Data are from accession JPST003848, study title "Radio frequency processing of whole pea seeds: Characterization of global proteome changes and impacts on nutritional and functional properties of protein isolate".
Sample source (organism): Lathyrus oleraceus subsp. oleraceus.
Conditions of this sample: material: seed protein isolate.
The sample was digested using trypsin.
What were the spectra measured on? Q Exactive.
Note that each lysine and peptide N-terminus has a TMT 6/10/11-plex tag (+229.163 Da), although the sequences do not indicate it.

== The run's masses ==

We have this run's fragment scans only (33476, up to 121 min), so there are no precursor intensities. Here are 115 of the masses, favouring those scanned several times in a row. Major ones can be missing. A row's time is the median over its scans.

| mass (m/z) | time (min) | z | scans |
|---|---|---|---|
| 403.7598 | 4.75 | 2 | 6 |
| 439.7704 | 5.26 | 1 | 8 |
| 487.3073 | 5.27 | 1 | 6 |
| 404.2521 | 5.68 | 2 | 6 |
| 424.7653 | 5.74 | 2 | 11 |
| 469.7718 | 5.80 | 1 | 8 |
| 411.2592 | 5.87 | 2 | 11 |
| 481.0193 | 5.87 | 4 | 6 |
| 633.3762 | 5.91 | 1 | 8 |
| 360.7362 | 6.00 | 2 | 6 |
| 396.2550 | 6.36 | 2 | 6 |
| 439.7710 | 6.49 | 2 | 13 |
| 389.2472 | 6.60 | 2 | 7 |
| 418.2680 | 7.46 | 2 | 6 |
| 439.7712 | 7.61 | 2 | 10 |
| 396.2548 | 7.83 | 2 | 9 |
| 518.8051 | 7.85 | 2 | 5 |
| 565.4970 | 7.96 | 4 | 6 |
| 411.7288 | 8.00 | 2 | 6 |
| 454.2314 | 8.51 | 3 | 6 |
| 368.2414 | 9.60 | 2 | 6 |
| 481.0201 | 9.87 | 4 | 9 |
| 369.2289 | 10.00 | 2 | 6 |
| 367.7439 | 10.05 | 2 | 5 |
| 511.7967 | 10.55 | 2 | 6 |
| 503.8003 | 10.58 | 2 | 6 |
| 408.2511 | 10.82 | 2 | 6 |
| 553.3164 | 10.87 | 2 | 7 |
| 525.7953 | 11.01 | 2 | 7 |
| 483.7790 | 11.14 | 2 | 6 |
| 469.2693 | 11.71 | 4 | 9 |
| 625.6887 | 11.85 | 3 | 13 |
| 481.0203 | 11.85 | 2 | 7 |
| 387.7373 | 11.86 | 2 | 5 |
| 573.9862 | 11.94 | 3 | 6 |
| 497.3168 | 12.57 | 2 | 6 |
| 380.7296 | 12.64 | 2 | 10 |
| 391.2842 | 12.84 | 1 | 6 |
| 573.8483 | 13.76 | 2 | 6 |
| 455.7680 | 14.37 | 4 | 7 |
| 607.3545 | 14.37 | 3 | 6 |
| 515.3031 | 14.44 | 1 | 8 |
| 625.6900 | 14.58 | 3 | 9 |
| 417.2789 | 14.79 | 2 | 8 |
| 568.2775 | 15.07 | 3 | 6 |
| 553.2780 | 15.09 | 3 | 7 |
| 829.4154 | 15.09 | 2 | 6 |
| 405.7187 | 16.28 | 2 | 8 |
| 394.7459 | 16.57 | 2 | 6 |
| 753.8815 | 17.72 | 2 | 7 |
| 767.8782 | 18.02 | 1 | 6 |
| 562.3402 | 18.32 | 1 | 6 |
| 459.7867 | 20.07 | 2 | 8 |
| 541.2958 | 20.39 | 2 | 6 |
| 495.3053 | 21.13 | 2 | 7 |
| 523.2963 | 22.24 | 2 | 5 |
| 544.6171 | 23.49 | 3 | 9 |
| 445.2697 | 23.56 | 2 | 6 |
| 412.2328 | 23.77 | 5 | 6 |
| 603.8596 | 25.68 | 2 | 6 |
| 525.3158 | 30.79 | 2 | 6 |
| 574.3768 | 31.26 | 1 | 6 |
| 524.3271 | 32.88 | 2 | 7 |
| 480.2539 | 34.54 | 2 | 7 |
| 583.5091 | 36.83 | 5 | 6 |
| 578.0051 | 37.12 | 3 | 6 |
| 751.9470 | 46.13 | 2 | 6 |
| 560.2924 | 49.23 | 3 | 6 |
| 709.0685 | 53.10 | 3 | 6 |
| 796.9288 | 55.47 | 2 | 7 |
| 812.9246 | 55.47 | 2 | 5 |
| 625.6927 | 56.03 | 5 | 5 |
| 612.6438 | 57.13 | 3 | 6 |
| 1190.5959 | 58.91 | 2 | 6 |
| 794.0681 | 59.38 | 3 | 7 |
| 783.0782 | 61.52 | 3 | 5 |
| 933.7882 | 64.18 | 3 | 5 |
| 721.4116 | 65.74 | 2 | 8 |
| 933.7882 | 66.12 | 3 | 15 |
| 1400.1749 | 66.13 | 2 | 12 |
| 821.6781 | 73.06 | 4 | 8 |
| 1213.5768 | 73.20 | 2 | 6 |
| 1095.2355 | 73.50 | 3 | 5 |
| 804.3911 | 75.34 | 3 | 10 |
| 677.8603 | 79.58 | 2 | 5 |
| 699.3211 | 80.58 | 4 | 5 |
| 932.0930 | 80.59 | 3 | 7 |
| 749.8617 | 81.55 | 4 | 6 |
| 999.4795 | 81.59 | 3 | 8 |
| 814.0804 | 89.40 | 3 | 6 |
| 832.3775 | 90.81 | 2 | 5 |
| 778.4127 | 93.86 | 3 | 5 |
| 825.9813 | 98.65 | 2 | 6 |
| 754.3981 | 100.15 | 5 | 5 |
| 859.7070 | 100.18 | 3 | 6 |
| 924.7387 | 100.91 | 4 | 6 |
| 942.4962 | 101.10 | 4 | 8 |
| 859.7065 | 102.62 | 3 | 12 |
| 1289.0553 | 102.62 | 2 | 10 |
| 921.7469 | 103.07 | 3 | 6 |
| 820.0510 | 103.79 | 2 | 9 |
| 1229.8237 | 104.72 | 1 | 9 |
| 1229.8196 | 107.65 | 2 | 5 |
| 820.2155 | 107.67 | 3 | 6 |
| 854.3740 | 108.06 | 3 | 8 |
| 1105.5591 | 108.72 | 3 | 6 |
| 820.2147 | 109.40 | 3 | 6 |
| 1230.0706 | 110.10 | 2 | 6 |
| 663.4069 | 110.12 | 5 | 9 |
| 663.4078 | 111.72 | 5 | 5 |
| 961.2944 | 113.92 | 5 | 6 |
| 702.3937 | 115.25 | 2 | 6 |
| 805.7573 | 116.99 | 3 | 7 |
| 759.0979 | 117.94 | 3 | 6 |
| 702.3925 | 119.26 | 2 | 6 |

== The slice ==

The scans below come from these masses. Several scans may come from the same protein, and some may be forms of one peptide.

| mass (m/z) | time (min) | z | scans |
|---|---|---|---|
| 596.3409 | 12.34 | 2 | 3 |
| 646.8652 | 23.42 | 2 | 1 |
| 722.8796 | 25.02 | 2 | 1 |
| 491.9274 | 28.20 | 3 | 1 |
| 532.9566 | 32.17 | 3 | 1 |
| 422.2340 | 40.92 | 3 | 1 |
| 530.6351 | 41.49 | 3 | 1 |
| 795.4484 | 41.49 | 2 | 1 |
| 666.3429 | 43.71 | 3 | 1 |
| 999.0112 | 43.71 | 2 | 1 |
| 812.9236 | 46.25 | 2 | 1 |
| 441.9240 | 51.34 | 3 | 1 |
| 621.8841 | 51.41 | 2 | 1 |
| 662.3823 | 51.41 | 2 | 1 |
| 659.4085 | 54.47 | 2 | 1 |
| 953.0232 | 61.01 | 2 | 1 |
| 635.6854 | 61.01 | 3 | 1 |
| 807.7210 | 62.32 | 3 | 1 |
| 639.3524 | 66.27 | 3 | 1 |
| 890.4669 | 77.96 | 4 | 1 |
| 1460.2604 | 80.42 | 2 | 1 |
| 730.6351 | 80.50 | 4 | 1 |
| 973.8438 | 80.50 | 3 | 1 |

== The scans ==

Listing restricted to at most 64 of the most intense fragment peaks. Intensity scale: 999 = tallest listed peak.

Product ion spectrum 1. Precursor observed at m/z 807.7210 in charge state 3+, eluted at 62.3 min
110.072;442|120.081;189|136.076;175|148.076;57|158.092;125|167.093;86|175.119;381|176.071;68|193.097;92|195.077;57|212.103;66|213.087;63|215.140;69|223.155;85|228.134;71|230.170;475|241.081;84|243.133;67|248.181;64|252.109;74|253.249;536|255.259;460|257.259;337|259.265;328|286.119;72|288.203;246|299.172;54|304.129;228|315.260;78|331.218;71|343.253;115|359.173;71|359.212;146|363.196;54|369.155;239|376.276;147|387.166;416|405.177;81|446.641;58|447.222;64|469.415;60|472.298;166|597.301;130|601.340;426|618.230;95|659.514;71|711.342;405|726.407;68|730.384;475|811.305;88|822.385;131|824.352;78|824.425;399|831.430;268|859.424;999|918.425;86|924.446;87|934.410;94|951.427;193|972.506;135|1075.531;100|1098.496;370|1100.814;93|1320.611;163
ID: ELEEEIENMGGHLNAYTSR [very strong]
From: mitochondrial processing peptidase (KIW84_034697, A0A9D4Y4M4)
Assignments: 110.072 = immonium H; 136.076 = immonium Y; 158.092 = y1-NH3; 175.119 = y1; 215.140 = internal LE-CO; 228.134 = internal LN; 230.170 = cleaved tag; 243.133 = internal LE; 252.109 = internal GGH; 299.172 = internal LNA; 331.218 = a1; 359.212 = b1; 363.196 = y3; 472.298 = b2; 597.301 = y5; 601.340 = b3; 711.342 = y6; 730.384 = b4; 824.425 = y7; 831.430 = a5; 859.424 = b5; 972.506 = b6; 1075.531 = y10; 1320.611 = y12

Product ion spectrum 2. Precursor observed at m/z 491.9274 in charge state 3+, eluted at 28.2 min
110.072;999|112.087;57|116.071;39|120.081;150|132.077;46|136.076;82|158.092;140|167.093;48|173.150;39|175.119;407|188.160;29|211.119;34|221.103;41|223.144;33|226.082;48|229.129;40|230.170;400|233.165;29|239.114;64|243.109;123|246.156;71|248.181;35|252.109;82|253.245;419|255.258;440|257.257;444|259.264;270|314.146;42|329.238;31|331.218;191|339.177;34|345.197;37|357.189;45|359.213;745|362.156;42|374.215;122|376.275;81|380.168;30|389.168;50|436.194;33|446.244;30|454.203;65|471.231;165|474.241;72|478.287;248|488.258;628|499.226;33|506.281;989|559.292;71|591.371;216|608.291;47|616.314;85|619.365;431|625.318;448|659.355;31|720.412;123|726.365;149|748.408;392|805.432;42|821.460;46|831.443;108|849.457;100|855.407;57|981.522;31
ID: EFLETHNQAR [very strong]
From: Sts14 protein (KIW84_042744, A0A9D4XGC1)
Assignments: 110.072 = immonium H; 112.087 = immonium R-NH3; 120.081 = immonium F; 158.092 = y1-NH3; 175.119 = y1; 211.119 = internal TH-CO; 221.103 = internal TH-H2O; 229.129 = y2-NH3; 230.170 = cleaved tag; 239.114 = internal TH; 243.109 = internal NQ; 246.156 = y2; 252.109 = internal HN; 314.146 = internal NQA; 331.218 = a1; 357.189 = y3-NH3; 359.213 = b1; 374.215 = y3; 380.168 = internal HNQ; 471.231 = y4-NH3; 478.287 = a2; 488.258 = y4; 506.281 = b2; 591.371 = a3; 608.291 = y5-NH3; 619.365 = b3; 625.318 = y5; 720.412 = a4; 726.365 = y6; 748.408 = b4; 821.460 = a5; 831.443 = b5-H2O; 849.457 = b5; 855.407 = y7

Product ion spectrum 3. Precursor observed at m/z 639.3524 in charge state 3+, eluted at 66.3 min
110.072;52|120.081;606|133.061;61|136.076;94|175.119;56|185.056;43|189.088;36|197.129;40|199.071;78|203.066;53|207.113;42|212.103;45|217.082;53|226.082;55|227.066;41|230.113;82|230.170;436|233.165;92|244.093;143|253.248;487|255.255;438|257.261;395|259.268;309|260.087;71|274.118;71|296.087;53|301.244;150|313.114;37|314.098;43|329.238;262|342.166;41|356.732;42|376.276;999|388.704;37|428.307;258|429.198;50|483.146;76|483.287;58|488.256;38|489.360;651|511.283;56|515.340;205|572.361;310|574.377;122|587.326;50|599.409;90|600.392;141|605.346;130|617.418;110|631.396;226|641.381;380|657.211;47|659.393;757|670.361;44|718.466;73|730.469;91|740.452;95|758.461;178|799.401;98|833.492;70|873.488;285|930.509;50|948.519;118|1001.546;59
ID: none found
A peptide near this m/z would explain some peaks: VVSGSVDQSDGSFLDDTQLK [z=4] - 376.276 = y1; 428.307 = b2; 489.360 = y2; 515.340 = b3; 572.361 = b4; 617.418 = y3; 659.393 = b5; 718.466 = y4; 758.461 = b6; 833.492 = y5; 873.488 = b7; 948.519 = y6; 1001.546 = b8

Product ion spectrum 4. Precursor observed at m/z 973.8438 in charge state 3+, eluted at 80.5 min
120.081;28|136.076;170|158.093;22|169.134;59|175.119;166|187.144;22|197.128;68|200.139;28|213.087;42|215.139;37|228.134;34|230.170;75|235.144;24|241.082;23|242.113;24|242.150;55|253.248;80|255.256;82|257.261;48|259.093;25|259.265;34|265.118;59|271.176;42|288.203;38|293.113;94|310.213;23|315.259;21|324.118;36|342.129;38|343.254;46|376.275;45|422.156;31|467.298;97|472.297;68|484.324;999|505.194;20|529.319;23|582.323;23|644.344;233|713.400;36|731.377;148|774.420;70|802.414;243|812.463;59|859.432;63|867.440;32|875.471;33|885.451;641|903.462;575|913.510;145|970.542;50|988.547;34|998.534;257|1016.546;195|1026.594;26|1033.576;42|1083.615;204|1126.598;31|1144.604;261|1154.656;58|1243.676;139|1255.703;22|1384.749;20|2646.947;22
ID: LEGDSATIQVYEETAGLTVNDPVLR [very strong]
From: V-type proton ATPase catalytic subunit A (KIW84_076861, A0A9D4VYX9)
Assignments: 136.076 = immonium Y; 158.093 = y1-NH3; 169.134 = internal PV-CO; 175.119 = y1; 187.144 = internal TI-CO; 197.128 = internal PV; 200.139 = internal QV-CO; 213.087 = internal DP; 215.139 = internal TI; 228.134 = internal QV; 230.170 = cleaved tag; 241.082 = internal EE-H2O; 242.150 = internal IQ; 259.093 = internal EE; 265.118 = internal YE-CO; 271.176 = y2-NH3; 288.203 = y2; 293.113 = internal YE; 310.213 = internal PVL; 315.259 = a1; 343.254 = b1; 422.156 = internal YEE; 467.298 = y4-NH3; 472.297 = b2; 484.324 = y4; 529.319 = b3; 582.323 = y5-NH3; 644.344 = b4; 713.400 = y6; 731.377 = b5; 774.420 = a6; 802.414 = b6; 812.463 = y7; 875.471 = a7; 885.451 = b7-H2O; 903.462 = b7; 913.510 = y8; 988.547 = a8; 998.534 = b8-H2O; 1016.546 = b8; 1026.594 = y9; 1083.615 = y10; 1126.598 = b9-H2O; 1144.604 = b9; 1154.656 = y11; 1243.676 = b10; 1255.703 = y12; 1384.749 = y13

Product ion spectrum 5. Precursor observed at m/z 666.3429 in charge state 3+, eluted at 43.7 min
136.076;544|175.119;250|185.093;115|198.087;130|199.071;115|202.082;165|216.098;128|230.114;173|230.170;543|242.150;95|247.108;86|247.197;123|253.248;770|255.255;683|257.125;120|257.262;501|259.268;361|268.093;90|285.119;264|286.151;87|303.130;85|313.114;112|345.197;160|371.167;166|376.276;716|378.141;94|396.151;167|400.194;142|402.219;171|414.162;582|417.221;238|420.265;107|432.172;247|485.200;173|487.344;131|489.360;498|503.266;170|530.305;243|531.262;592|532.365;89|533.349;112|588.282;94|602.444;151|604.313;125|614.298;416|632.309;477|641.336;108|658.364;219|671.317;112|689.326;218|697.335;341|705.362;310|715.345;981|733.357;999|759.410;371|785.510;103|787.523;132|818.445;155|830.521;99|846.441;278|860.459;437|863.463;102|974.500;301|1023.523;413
ID: DGETTLQYTTQINQR [very strong]
From: GLC7-interacting protein 2 (KIW84_061702, A0A9D4W6E2)
Assignments: 136.076 = immonium Y; 175.119 = y1; 230.114 = internal TQ; 230.170 = cleaved tag; 242.150 = internal LQ; 286.151 = y2-NH3; 345.197 = b1; 400.194 = y3-NH3; 402.219 = b2; 417.221 = y3; 503.266 = a3; 530.305 = y4; 531.262 = b3; 604.313 = a4; 614.298 = b4-H2O; 632.309 = b4; 641.336 = y5-NH3; 658.364 = y5; 705.362 = a5; 715.345 = b5-H2O; 733.357 = b5; 759.410 = y6; 818.445 = a6; 846.441 = b6; 860.459 = y7; 974.500 = b7; 1023.523 = y8

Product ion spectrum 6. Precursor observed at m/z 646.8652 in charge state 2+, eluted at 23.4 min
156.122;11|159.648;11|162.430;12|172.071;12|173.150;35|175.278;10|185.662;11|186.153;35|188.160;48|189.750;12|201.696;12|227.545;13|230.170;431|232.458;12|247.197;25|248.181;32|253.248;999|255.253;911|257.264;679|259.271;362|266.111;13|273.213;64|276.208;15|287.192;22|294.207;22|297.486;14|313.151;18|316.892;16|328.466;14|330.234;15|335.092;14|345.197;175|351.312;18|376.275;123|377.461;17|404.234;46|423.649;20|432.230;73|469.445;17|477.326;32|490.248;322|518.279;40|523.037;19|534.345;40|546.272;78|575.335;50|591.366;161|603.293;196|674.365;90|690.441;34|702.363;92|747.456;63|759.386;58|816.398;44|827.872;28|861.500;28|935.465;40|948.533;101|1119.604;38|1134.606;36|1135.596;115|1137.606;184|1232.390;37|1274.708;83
ID: DSNGVGGTK [very strong]
From: GLC7-interacting protein 2 (KIW84_061702, A0A9D4W6E2)
Assignments: 230.170 = cleaved tag; 345.197 = b1; 376.275 = y1; 404.234 = a2; 432.230 = b2; 477.326 = y2; 518.279 = a3; 534.345 = y3; 546.272 = b3; 591.366 = y4; 603.293 = b4; 674.365 = a5; 690.441 = y5; 702.363 = b5; 747.456 = y6; 759.386 = b6; 816.398 = b7; 861.500 = y7; 948.533 = y8

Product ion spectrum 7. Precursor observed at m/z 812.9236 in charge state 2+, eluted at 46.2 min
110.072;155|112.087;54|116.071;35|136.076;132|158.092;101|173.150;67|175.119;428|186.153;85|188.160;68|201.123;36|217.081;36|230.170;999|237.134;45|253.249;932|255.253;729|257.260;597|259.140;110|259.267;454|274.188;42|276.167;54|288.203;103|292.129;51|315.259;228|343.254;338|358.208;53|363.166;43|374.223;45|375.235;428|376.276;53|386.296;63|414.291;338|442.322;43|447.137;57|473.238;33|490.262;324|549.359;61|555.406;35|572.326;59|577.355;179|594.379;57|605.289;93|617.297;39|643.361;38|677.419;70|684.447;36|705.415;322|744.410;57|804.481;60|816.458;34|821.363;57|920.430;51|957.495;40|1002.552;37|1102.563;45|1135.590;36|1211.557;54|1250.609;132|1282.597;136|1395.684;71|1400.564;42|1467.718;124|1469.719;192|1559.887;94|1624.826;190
ID: LAYQVSEDDVTR [very strong]
From: mitochondrial processing peptidase (KIW84_034697, A0A9D4Y4M4)
Assignments: 112.087 = immonium R-NH3; 136.076 = immonium Y; 158.092 = y1-NH3; 175.119 = y1; 230.170 = cleaved tag; 259.140 = y2-NH3; 276.167 = y2; 315.259 = a1; 343.254 = b1; 358.208 = y3-NH3; 363.166 = internal AYQ; 375.235 = y3; 386.296 = a2; 414.291 = b2; 447.137 = internal SEDD; 473.238 = y4-NH3; 490.262 = y4; 549.359 = a3; 577.355 = b3; 605.289 = y5; 677.419 = a4; 705.415 = b4; 804.481 = b5; 821.363 = y7; 920.430 = y8; 1002.552 = b7-H2O; 1135.590 = b8; 1211.557 = y10; 1250.609 = b9; 1282.597 = y11

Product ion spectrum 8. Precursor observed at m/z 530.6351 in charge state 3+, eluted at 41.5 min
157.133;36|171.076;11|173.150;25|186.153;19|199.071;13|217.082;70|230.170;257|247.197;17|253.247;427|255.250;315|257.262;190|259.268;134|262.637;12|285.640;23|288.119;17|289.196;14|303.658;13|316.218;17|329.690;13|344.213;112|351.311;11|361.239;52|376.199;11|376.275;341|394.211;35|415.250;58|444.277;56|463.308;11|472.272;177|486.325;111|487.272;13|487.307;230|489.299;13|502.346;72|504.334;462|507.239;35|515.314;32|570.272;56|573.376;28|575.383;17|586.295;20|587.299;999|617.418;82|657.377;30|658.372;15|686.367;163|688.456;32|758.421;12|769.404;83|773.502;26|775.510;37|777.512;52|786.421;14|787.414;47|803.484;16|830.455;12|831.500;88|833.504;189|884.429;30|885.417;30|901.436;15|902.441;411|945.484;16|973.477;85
ID: NQDVTDAIQK [very strong]
From: ERBB-3 BINDING PROTEIN 1 (KIW84_056729, A0A9D4X406)
Assignments: 199.071 = internal TD-H2O; 217.082 = internal TD; 230.170 = cleaved tag; 288.119 = internal TDA; 316.218 = a1; 344.213 = b1; 376.275 = y1; 444.277 = a2; 472.272 = b2; 486.325 = y2-H2O; 487.307 = y2-NH3; 504.334 = y2; 570.272 = b3-NH3; 587.299 = b3; 617.418 = y3; 658.372 = a4; 686.367 = b4; 688.456 = y4; 769.404 = b5-H2O; 787.414 = b5; 803.484 = y5; 884.429 = b6-H2O; 885.417 = b6-NH3; 902.441 = b6; 945.484 = a7; 973.477 = b7

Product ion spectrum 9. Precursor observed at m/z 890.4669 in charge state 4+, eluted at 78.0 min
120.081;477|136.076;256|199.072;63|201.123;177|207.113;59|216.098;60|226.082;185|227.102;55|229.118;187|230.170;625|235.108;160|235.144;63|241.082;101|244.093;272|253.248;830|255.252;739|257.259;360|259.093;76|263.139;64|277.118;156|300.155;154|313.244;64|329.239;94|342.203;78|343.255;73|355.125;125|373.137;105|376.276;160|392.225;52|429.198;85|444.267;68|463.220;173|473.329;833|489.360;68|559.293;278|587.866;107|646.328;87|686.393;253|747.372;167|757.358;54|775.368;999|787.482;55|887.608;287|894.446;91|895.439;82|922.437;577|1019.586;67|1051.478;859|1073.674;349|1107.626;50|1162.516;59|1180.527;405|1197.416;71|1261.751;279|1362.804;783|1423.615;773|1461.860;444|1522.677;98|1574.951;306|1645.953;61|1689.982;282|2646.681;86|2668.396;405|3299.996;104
ID: VDDSEFEENEVYAIDIVTSTGEGKPK [very strong]
From: a variant or close relative of ERBB-3 BINDING PROTEIN 1 (KIW84_056729, A0A9D4X406)
Assignments: 120.081 = immonium F; 136.076 = immonium Y; 201.123 = internal VT; 207.113 = internal YA-CO; 216.098 = internal EN-CO; 226.082 = internal EN-H2O; 229.118 = internal EV; 230.170 = cleaved tag; 235.108 = internal YA; 235.144 = internal VY-CO; 241.082 = internal EE-H2O; 244.093 = internal EN; 259.093 = internal EE; 263.139 = internal VY; 277.118 = internal EF; 300.155 = internal AID; 329.239 = b1; 342.203 = internal IDI; 355.125 = internal EEN-H2O; 373.137 = internal EEN; 376.276 = y1; 444.267 = b2; 463.220 = internal EVYA; 473.329 = y2; 559.293 = b3; 587.866 = y7++; 646.328 = b4; 747.372 = a5; 757.358 = b5-H2O; 775.368 = b5; 887.608 = y4; 894.446 = a6; 922.437 = b6; 1051.478 = b7; 1073.674 = y6; 1162.516 = b8-H2O; 1180.527 = b8; 1261.751 = y8; 1362.804 = y9; 1423.615 = b10; 1461.860 = y10; 1522.677 = b11; 1574.951 = y11; 1689.982 = y12

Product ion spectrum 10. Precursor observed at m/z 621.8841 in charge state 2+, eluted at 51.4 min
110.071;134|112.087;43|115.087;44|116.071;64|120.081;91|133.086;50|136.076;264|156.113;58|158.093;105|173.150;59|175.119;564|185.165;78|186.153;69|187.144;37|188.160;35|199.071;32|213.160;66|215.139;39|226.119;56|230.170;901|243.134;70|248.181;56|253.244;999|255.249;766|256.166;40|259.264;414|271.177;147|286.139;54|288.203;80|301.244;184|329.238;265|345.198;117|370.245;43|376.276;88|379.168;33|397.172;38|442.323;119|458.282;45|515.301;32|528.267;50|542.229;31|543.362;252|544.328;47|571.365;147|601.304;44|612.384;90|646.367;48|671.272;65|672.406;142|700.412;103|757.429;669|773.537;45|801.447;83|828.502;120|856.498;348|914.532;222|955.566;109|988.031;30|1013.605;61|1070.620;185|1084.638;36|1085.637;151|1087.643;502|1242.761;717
ID: VLEEGVVIR [very strong]
From: Altered inheritance of mitochondria protein 1 (KIW84_011109, A0A9D5BC66)
Assignments: 112.087 = immonium R-NH3; 158.093 = y1-NH3; 175.119 = y1; 230.170 = cleaved tag; 256.166 = internal GVV; 271.177 = y2-NH3; 286.139 = internal EGV; 288.203 = y2; 301.244 = a1; 329.238 = b1; 370.245 = y3-NH3; 442.323 = b2; 543.362 = y5; 571.365 = b3; 672.406 = y6; 700.412 = b4; 757.429 = b5; 801.447 = y7; 828.502 = a6; 856.498 = b6; 914.532 = y8; 955.566 = b7; 1242.761 = precursor

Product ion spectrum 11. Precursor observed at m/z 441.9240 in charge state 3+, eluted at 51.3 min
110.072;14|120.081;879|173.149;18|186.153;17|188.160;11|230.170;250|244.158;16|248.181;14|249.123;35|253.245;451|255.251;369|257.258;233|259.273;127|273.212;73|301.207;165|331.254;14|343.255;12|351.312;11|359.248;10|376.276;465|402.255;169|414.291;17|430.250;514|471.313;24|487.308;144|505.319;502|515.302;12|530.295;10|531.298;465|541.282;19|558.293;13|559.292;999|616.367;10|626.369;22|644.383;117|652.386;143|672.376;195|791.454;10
ID: AEELFEK [very strong]
From: Adenosylhomocysteinase (KIW84_071912, A0A9D4VK01)
Assignments: 120.081 = immonium F; 230.170 = cleaved tag; 244.158 = y2-H2O++; 273.212 = a1; 301.207 = b1; 359.248 = y1-NH3; 376.276 = y1; 402.255 = a2; 430.250 = b2; 487.308 = y2-H2O; 505.319 = y2; 531.298 = a3; 541.282 = b3-H2O; 559.292 = b3; 644.383 = a4; 652.386 = y3; 672.376 = b4

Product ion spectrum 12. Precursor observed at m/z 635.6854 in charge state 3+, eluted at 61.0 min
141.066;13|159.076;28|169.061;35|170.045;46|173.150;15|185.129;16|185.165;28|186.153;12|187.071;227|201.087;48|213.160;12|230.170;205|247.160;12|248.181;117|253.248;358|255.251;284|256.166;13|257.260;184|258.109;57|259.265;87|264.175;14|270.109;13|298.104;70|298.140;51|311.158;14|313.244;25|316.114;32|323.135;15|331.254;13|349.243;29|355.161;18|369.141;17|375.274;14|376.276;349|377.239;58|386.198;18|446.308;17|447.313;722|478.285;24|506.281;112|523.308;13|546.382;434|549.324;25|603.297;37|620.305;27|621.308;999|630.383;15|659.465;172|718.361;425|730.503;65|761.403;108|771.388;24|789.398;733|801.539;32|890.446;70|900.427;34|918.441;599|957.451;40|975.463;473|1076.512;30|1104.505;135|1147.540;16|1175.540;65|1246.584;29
ID: FEDPAEGEAALVAK [very strong]
From: V-type proton ATPase catalytic subunit A (KIW84_076861, A0A9D4VYX9)
Assignments: 159.076 = internal EG-CO; 169.061 = internal EG-H2O; 185.129 = internal AL; 185.165 = internal LV-CO; 187.071 = internal EG; 201.087 = internal AE; 213.160 = internal LV; 230.170 = cleaved tag; 256.166 = internal AAL; 258.109 = internal AEG; 298.104 = internal EGE-H2O; 298.140 = internal PAE; 316.114 = internal EGE; 349.243 = a1; 355.161 = internal PAEG; 376.276 = y1; 377.239 = b1; 447.313 = y2; 478.285 = a2; 506.281 = b2; 546.382 = y3; 603.297 = b3-H2O; 621.308 = b3; 659.465 = y4; 718.361 = b4; 730.503 = y5; 761.403 = a5; 771.388 = b5-H2O; 789.398 = b5; 801.539 = y6; 890.446 = a6; 900.427 = b6-H2O; 918.441 = b6; 957.451 = b7-H2O; 975.463 = b7; 1076.512 = a8; 1104.505 = b8; 1147.540 = a9; 1175.540 = b9; 1246.584 = b10

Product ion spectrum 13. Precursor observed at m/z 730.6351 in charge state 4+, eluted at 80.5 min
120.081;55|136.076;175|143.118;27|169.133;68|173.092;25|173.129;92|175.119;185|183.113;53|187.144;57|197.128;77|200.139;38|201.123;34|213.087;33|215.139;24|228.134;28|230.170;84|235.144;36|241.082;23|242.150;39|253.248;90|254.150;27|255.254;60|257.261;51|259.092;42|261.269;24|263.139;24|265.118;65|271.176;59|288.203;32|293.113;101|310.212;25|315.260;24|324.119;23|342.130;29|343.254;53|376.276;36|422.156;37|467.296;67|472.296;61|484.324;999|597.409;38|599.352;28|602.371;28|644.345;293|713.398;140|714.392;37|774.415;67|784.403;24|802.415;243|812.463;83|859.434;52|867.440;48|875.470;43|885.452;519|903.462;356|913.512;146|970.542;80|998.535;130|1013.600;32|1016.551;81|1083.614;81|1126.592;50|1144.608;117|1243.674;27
Same neutral mass as scan 4, in a different charge state and at about the same time. Shared peaks include that scan's b10, y1, y2, y4, y6, y7, y8 and y10.
ID: LEGDSATIQVYEETAGLTVNDPVLR [very strong]
From: V-type proton ATPase catalytic subunit A (KIW84_076861, A0A9D4VYX9)
Assignments: 136.076 = immonium Y; 169.133 = internal PV-CO; 173.092 = internal AT; 173.129 = internal TV-CO; 175.119 = y1; 183.113 = internal TV-H2O; 187.144 = internal TI-CO; 197.128 = internal PV; 200.139 = internal QV-CO; 201.123 = internal TV; 213.087 = internal DP; 215.139 = internal TI; 228.134 = internal QV; 230.170 = cleaved tag; 235.144 = internal VY-CO; 241.082 = internal EE-H2O; 242.150 = internal IQ; 259.092 = internal EE; 263.139 = internal VY; 265.118 = internal YE-CO; 271.176 = y2-NH3; 288.203 = y2; 293.113 = internal YE; 310.212 = internal PVL; 315.260 = a1; 343.254 = b1; 422.156 = internal YEE; 467.296 = y4-NH3; 472.296 = b2; 484.324 = y4; 599.352 = y5; 644.345 = b4; 713.398 = y6; 774.415 = a6; 784.403 = b6-H2O; 802.415 = b6; 812.463 = y7; 875.470 = a7; 885.452 = b7-H2O; 903.462 = b7; 913.512 = y8; 998.535 = b8-H2O; 1016.551 = b8; 1083.614 = y10; 1126.592 = b9-H2O; 1144.608 = b9; 1243.674 = b10

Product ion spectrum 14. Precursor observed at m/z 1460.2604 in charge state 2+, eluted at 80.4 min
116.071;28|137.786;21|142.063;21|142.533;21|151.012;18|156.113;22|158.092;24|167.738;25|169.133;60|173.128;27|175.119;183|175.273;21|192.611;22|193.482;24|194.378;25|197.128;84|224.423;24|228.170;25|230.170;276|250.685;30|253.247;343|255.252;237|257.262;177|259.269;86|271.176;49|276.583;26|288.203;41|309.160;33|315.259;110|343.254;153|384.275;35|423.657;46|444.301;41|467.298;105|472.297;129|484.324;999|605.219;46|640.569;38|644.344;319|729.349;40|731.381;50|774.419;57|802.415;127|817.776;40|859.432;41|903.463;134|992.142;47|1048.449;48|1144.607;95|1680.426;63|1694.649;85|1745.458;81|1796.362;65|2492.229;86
The same neutral mass as scan 4, at another charge and at about the same time. Shared peaks include that scan's b4, b5, b6, b7, b9, y1, y2 and y4.
ID: LEGDSATIQVYEETAGLTVNDPVLR [strong]
From: V-type proton ATPase catalytic subunit A (KIW84_076861, A0A9D4VYX9)
Assignments: 158.092 = y1-NH3; 169.133 = internal PV-CO; 175.119 = y1; 197.128 = internal PV; 230.170 = cleaved tag; 271.176 = y2-NH3; 288.203 = y2; 315.259 = a1; 343.254 = b1; 444.301 = a2; 467.298 = y4-NH3; 472.297 = b2; 484.324 = y4; 644.344 = b4; 731.381 = b5; 774.419 = a6; 802.415 = b6; 903.463 = b7; 1144.607 = b9

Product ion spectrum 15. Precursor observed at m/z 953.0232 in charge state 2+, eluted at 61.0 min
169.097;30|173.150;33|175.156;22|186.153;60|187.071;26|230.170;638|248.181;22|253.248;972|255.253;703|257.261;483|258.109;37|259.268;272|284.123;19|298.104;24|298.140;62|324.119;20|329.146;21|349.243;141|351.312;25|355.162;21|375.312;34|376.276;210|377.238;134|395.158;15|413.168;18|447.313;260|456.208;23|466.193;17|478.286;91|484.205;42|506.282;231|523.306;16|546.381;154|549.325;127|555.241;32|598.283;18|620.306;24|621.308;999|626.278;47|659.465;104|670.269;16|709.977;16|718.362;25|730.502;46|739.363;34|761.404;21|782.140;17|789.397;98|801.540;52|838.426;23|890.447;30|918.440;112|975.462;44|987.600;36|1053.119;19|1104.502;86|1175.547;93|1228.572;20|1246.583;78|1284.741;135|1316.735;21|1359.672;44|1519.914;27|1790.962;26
Same neutral mass as scan 12, in a different charge state and at about the same time. The peaks in common include scan 12's b9, b10, y1, y2, y3, y4, y5 and y6.
ID: FEDPAEGEAALVAK [very strong]
From: V-type proton ATPase catalytic subunit A (KIW84_076861, A0A9D4VYX9)
Assignments: 169.097 = internal PA; 187.071 = internal EG; 230.170 = cleaved tag; 258.109 = internal AEG; 284.123 = internal DPA; 298.140 = internal PAE; 329.146 = internal GEAA; 349.243 = a1; 355.162 = internal PAEG; 376.276 = y1; 377.238 = b1; 413.168 = internal EDPA; 447.313 = y2; 478.286 = a2; 484.205 = internal PAEGE; 506.282 = b2; 546.381 = y3; 555.241 = internal PAEGEA; 621.308 = b3; 659.465 = y4; 718.362 = b4; 730.502 = y5; 761.404 = a5; 789.397 = b5; 801.540 = y6; 890.447 = a6; 918.440 = b6; 975.462 = b7; 987.600 = y8; 1104.502 = b8; 1175.547 = b9; 1228.572 = b10-H2O; 1246.583 = b10; 1284.741 = y11; 1359.672 = b11

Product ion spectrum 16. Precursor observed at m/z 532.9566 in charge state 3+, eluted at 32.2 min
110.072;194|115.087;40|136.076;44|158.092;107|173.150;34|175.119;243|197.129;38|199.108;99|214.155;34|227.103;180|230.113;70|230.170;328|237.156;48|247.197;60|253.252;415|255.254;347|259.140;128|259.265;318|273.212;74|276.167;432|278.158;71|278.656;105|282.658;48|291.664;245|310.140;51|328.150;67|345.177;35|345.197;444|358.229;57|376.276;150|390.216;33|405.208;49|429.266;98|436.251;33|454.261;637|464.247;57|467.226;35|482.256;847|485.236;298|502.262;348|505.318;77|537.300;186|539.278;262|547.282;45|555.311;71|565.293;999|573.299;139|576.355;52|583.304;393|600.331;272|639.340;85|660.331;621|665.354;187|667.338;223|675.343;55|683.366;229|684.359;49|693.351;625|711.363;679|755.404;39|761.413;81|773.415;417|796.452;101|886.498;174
ID: DHTQILSAPETR [very strong]
From: mitochondrial processing peptidase (KIW84_034697, A0A9D4Y4M4)
Assignments: 110.072 = immonium H; 158.092 = y1-NH3; 175.119 = y1; 199.108 = internal PE-CO; 227.103 = internal PE; 230.113 = internal TQ; 230.170 = cleaved tag; 259.140 = y2-NH3; 276.167 = y2; 310.140 = internal PET-H2O; 328.150 = internal PET; 345.197 = b1; 405.208 = y3; 454.261 = a2; 464.247 = b2-H2O; 482.256 = b2; 485.236 = y4-NH3; 502.262 = y4; 555.311 = a3; 565.293 = b3-H2O; 573.299 = y5; 583.304 = b3; 660.331 = y6; 683.366 = a4; 693.351 = b4-H2O; 711.363 = b4; 755.404 = y7-H2O; 773.415 = y7; 886.498 = y8

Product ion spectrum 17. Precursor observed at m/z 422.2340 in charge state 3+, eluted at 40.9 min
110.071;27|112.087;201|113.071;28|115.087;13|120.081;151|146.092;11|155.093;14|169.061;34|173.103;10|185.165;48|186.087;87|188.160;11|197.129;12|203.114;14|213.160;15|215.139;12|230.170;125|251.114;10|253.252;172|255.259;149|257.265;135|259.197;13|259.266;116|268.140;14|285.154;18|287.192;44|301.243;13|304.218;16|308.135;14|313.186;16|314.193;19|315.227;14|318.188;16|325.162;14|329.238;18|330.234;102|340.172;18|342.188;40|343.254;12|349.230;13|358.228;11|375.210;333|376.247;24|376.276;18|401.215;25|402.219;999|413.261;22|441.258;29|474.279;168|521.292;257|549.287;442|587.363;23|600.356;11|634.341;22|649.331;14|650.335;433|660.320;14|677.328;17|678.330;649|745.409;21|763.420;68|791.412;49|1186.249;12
ID: no reliable match

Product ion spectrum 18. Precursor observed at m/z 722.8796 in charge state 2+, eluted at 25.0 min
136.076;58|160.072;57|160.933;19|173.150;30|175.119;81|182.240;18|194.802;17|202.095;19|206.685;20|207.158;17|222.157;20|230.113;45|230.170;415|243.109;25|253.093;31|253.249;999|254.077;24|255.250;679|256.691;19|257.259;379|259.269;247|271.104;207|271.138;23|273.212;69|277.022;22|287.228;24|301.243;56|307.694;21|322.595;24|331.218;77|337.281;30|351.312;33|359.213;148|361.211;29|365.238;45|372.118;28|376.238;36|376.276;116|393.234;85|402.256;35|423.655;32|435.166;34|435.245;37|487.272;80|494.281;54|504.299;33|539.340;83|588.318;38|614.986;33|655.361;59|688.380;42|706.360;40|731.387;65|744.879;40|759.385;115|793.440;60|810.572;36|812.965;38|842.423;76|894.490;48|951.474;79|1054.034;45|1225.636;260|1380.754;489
ID: EQTGNM(ox)YK [strong]
From: ERBB-3 BINDING PROTEIN 1 (KIW84_056729, A0A9D4X406)
Assignments: 136.076 = immonium Y; 230.170 = cleaved tag; 331.218 = a1; 359.213 = b1; 376.276 = y1; 487.272 = b2; 539.340 = y2; 588.318 = b3; 731.387 = a5; 759.385 = b5; 793.440 = y5-CH4SO; 842.423 = b6-CH4SO; 894.490 = y6-CH4SO

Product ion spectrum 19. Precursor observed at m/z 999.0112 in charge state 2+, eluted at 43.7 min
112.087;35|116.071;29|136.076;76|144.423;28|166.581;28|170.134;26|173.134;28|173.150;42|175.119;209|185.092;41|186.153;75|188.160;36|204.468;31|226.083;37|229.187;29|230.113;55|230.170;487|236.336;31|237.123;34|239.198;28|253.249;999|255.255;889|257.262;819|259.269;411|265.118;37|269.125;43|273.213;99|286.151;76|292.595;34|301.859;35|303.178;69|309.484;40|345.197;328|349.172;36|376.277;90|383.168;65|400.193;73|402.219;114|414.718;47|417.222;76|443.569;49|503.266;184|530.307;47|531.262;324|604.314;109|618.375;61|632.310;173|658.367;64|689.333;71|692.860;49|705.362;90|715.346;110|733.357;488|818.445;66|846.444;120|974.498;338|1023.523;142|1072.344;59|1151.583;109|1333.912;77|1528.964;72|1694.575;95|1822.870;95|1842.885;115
The same neutral mass as scan 5, in a different charge state and at about the same time. Shared peaks include scan 5's b5, b6, b7, y1, y3, y4, y5 and y8.
ID: DGETTLQYTTQINQR [very strong]
From: GLC7-interacting protein 2 (KIW84_061702, A0A9D4W6E2)
Assignments: 112.087 = immonium R-NH3; 136.076 = immonium Y; 175.119 = y1; 230.170 = cleaved tag; 286.151 = y2-NH3; 303.178 = y2; 345.197 = b1; 400.193 = y3-NH3; 402.219 = b2; 417.222 = y3; 503.266 = a3; 530.307 = y4; 531.262 = b3; 604.314 = a4; 632.310 = b4; 658.367 = y5; 705.362 = a5; 715.346 = b5-H2O; 733.357 = b5; 818.445 = a6; 846.444 = b6; 974.498 = b7; 1023.523 = y8; 1151.583 = y9

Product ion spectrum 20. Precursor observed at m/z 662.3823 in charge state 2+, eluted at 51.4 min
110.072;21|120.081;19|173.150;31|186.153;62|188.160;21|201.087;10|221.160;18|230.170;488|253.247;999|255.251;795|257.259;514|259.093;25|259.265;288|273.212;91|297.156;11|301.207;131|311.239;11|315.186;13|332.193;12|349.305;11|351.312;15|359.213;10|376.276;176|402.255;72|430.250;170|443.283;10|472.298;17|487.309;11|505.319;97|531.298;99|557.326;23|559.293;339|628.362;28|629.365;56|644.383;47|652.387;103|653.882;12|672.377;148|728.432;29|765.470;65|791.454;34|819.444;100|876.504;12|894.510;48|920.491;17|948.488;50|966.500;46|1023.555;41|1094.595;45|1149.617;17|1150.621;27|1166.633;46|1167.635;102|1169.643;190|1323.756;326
Same neutral mass as scan 11, in a different charge state and at about the same time. Shared peaks include that scan's b1, b2, b3, b4, y1, y2 and y3.
ID: AEELFEK [very strong]
From: Adenosylhomocysteinase (KIW84_071912, A0A9D4VK01)
Assignments: 120.081 = immonium F; 230.170 = cleaved tag; 273.212 = a1; 301.207 = b1; 376.276 = y1; 402.255 = a2; 430.250 = b2; 487.309 = y2-H2O; 505.319 = y2; 531.298 = a3; 559.293 = b3; 644.383 = a4; 652.387 = y3; 672.377 = b4; 765.470 = y4; 791.454 = a5; 819.444 = b5; 876.504 = y5-H2O; 894.510 = y5; 920.491 = a6; 948.488 = b6; 1023.555 = y6; 1323.756 = precursor

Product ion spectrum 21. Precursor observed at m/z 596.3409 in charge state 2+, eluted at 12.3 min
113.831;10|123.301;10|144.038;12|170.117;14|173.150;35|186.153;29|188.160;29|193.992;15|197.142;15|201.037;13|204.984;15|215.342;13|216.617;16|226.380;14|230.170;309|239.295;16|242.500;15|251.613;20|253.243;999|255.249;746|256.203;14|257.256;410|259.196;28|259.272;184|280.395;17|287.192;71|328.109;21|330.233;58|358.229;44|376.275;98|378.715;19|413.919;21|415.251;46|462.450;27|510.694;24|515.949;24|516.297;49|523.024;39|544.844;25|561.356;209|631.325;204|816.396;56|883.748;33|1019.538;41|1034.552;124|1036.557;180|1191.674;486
ID: GAGTDGQK [moderate]
From: V-type proton ATPase catalytic subunit A (KIW84_076861, A0A9D4VYX9), if the peptide is right
Assignments: 230.170 = cleaved tag; 259.196 = a1; 287.192 = b1; 330.233 = a2; 358.229 = b2; 376.275 = y1; 415.251 = b3; 516.297 = b4; 561.356 = y3; 631.325 = b5; 1191.674 = precursor

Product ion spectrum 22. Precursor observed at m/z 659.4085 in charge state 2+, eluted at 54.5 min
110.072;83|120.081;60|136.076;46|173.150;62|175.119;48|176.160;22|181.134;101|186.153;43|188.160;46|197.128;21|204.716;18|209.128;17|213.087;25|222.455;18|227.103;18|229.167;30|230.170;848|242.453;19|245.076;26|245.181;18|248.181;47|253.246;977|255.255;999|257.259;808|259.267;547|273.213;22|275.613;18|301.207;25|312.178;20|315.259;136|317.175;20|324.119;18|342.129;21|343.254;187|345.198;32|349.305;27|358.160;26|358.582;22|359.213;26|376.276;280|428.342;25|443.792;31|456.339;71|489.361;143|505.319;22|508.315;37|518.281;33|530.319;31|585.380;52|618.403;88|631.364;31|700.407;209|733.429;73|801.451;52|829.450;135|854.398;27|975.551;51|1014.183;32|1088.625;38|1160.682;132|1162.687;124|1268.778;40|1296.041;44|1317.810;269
ID: LLEDEIK [weak] or LIEDELK [weak]
From: SWIM-type domain-containing protein (KIW84_060903, A0A9D4W2P7)
Assignments (best match): 230.170 = cleaved tag; 315.259 = a1; 343.254 = b1; 376.276 = y1; 428.342 = a2; 456.339 = b2; 489.361 = y2; 585.380 = b3; 618.403 = y3; 700.407 = b4; 733.429 = y4; 801.451 = a5; 829.450 = b5; 975.551 = y6; 1317.810 = precursor

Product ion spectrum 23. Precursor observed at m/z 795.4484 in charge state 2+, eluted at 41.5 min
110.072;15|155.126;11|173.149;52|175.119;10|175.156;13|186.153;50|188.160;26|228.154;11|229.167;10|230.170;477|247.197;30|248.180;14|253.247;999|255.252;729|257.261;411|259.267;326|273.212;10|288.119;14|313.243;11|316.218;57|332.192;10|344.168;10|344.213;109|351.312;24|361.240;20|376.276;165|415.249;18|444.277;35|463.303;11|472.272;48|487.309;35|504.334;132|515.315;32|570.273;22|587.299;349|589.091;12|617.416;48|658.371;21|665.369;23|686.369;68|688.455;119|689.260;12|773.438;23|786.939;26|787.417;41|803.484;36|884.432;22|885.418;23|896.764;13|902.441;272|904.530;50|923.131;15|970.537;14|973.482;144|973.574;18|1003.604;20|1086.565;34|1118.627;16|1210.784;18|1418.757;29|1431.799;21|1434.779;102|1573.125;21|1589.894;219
The same neutral mass as scan 8, in a different charge state and at about the same time. Recurring here: that scan's b5, b6, b7, y1, y2, y3, y4 and y5.
ID: NQDVTDAIQK [very strong]
From: ERBB-3 BINDING PROTEIN 1 (KIW84_056729, A0A9D4X406)
Assignments: 230.170 = cleaved tag; 288.119 = internal TDA; 316.218 = a1; 344.213 = b1; 376.276 = y1; 444.277 = a2; 472.272 = b2; 487.309 = y2-NH3; 504.334 = y2; 570.273 = b3-NH3; 587.299 = b3; 617.416 = y3; 658.371 = a4; 686.369 = b4; 688.455 = y4; 786.939 = precursor-NH3++; 787.417 = b5; 803.484 = y5; 884.432 = b6-H2O; 885.418 = b6-NH3; 902.441 = b6; 904.530 = y6; 973.482 = b7; 1003.604 = y7; 1086.565 = b8; 1118.627 = y8; 1589.894 = precursor

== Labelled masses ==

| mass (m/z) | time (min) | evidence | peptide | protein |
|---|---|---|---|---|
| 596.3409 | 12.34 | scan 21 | GAGTDGQK (uncertain) | V-type proton ATPase catalytic subunit A (A0A9D4VYX9), if the peptide is right |
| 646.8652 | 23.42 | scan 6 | DSNGVGGTK | GLC7-interacting protein 2 (A0A9D4W6E2) |
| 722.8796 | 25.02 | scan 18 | EQTGNM(ox)YK | ERBB-3 BINDING PROTEIN 1 (A0A9D4X406) |
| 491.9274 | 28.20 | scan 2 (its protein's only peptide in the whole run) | EFLETHNQAR | Sts14 protein (A0A9D4XGC1) (rests on one peptide) |
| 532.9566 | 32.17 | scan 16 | DHTQILSAPETR | mitochondrial processing peptidase (A0A9D4Y4M4) |
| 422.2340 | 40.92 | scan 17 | unlabelled | - |
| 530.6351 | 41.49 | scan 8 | NQDVTDAIQK | ERBB-3 BINDING PROTEIN 1 (A0A9D4X406) |
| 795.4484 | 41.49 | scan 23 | NQDVTDAIQK | ERBB-3 BINDING PROTEIN 1 (A0A9D4X406) |
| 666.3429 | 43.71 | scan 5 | DGETTLQYTTQINQR | GLC7-interacting protein 2 (A0A9D4W6E2) |
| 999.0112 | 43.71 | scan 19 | DGETTLQYTTQINQR | GLC7-interacting protein 2 (A0A9D4W6E2) |
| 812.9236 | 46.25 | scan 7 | LAYQVSEDDVTR | mitochondrial processing peptidase (A0A9D4Y4M4) |
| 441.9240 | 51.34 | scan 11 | AEELFEK | Adenosylhomocysteinase (A0A9D4VK01) |
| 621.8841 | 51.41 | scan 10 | VLEEGVVIR | Altered inheritance of mitochondria protein 1 (A0A9D5BC66) |
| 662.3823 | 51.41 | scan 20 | AEELFEK | Adenosylhomocysteinase (A0A9D4VK01) |
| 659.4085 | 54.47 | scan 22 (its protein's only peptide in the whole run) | LLEDEIK (I or L uncertain) | SWIM-type domain-containing protein (A0A9D4W2P7) (rests on one peptide) |
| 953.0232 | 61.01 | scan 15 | FEDPAEGEAALVAK | V-type proton ATPase catalytic subunit A (A0A9D4VYX9) |
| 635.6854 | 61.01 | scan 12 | FEDPAEGEAALVAK | V-type proton ATPase catalytic subunit A (A0A9D4VYX9) |
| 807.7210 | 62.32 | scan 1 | ELEEEIENMGGHLNAYTSR | mitochondrial processing peptidase (A0A9D4Y4M4) |
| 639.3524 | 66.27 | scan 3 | unlabelled | - |
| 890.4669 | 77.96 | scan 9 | VDDSEFEENEVYAIDIVTSTGEGKPK | a variant or close relative of ERBB-3 BINDING PROTEIN 1 (A0A9D4X406) |
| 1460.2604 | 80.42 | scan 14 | LEGDSATIQVYEETAGLTVNDPVLR | V-type proton ATPase catalytic subunit A (A0A9D4VYX9) |
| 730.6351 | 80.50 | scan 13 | LEGDSATIQVYEETAGLTVNDPVLR | V-type proton ATPase catalytic subunit A (A0A9D4VYX9) |
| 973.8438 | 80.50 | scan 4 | LEGDSATIQVYEETAGLTVNDPVLR | V-type proton ATPase catalytic subunit A (A0A9D4VYX9) |

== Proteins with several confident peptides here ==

- Scans 1, 7 and 16: 3 peptides of mitochondrial processing peptidase (KIW84_034697, A0A9D4Y4M4). These scans cover residues 88-99, 159-177 and 431-442 of its 532 residues.
- Scans 4, 12, 13, 14 and 15: 2 peptides of V-type proton ATPase catalytic subunit A (KIW84_076861, A0A9D4VYX9). These scans cover residues 60-84 and 590-603 of its 623 residues. Scan 21 may belong here too.
- Scans 5, 6 and 19: 2 peptides of GLC7-interacting protein 2 (KIW84_061702, A0A9D4W6E2). These scans cover residues 39-53 and 282-290 of its 436 residues.
- Scans 8, 9, 18 and 23: 3 peptides of ERBB-3 BINDING PROTEIN 1 (KIW84_056729, A0A9D4X406) or of its close relatives.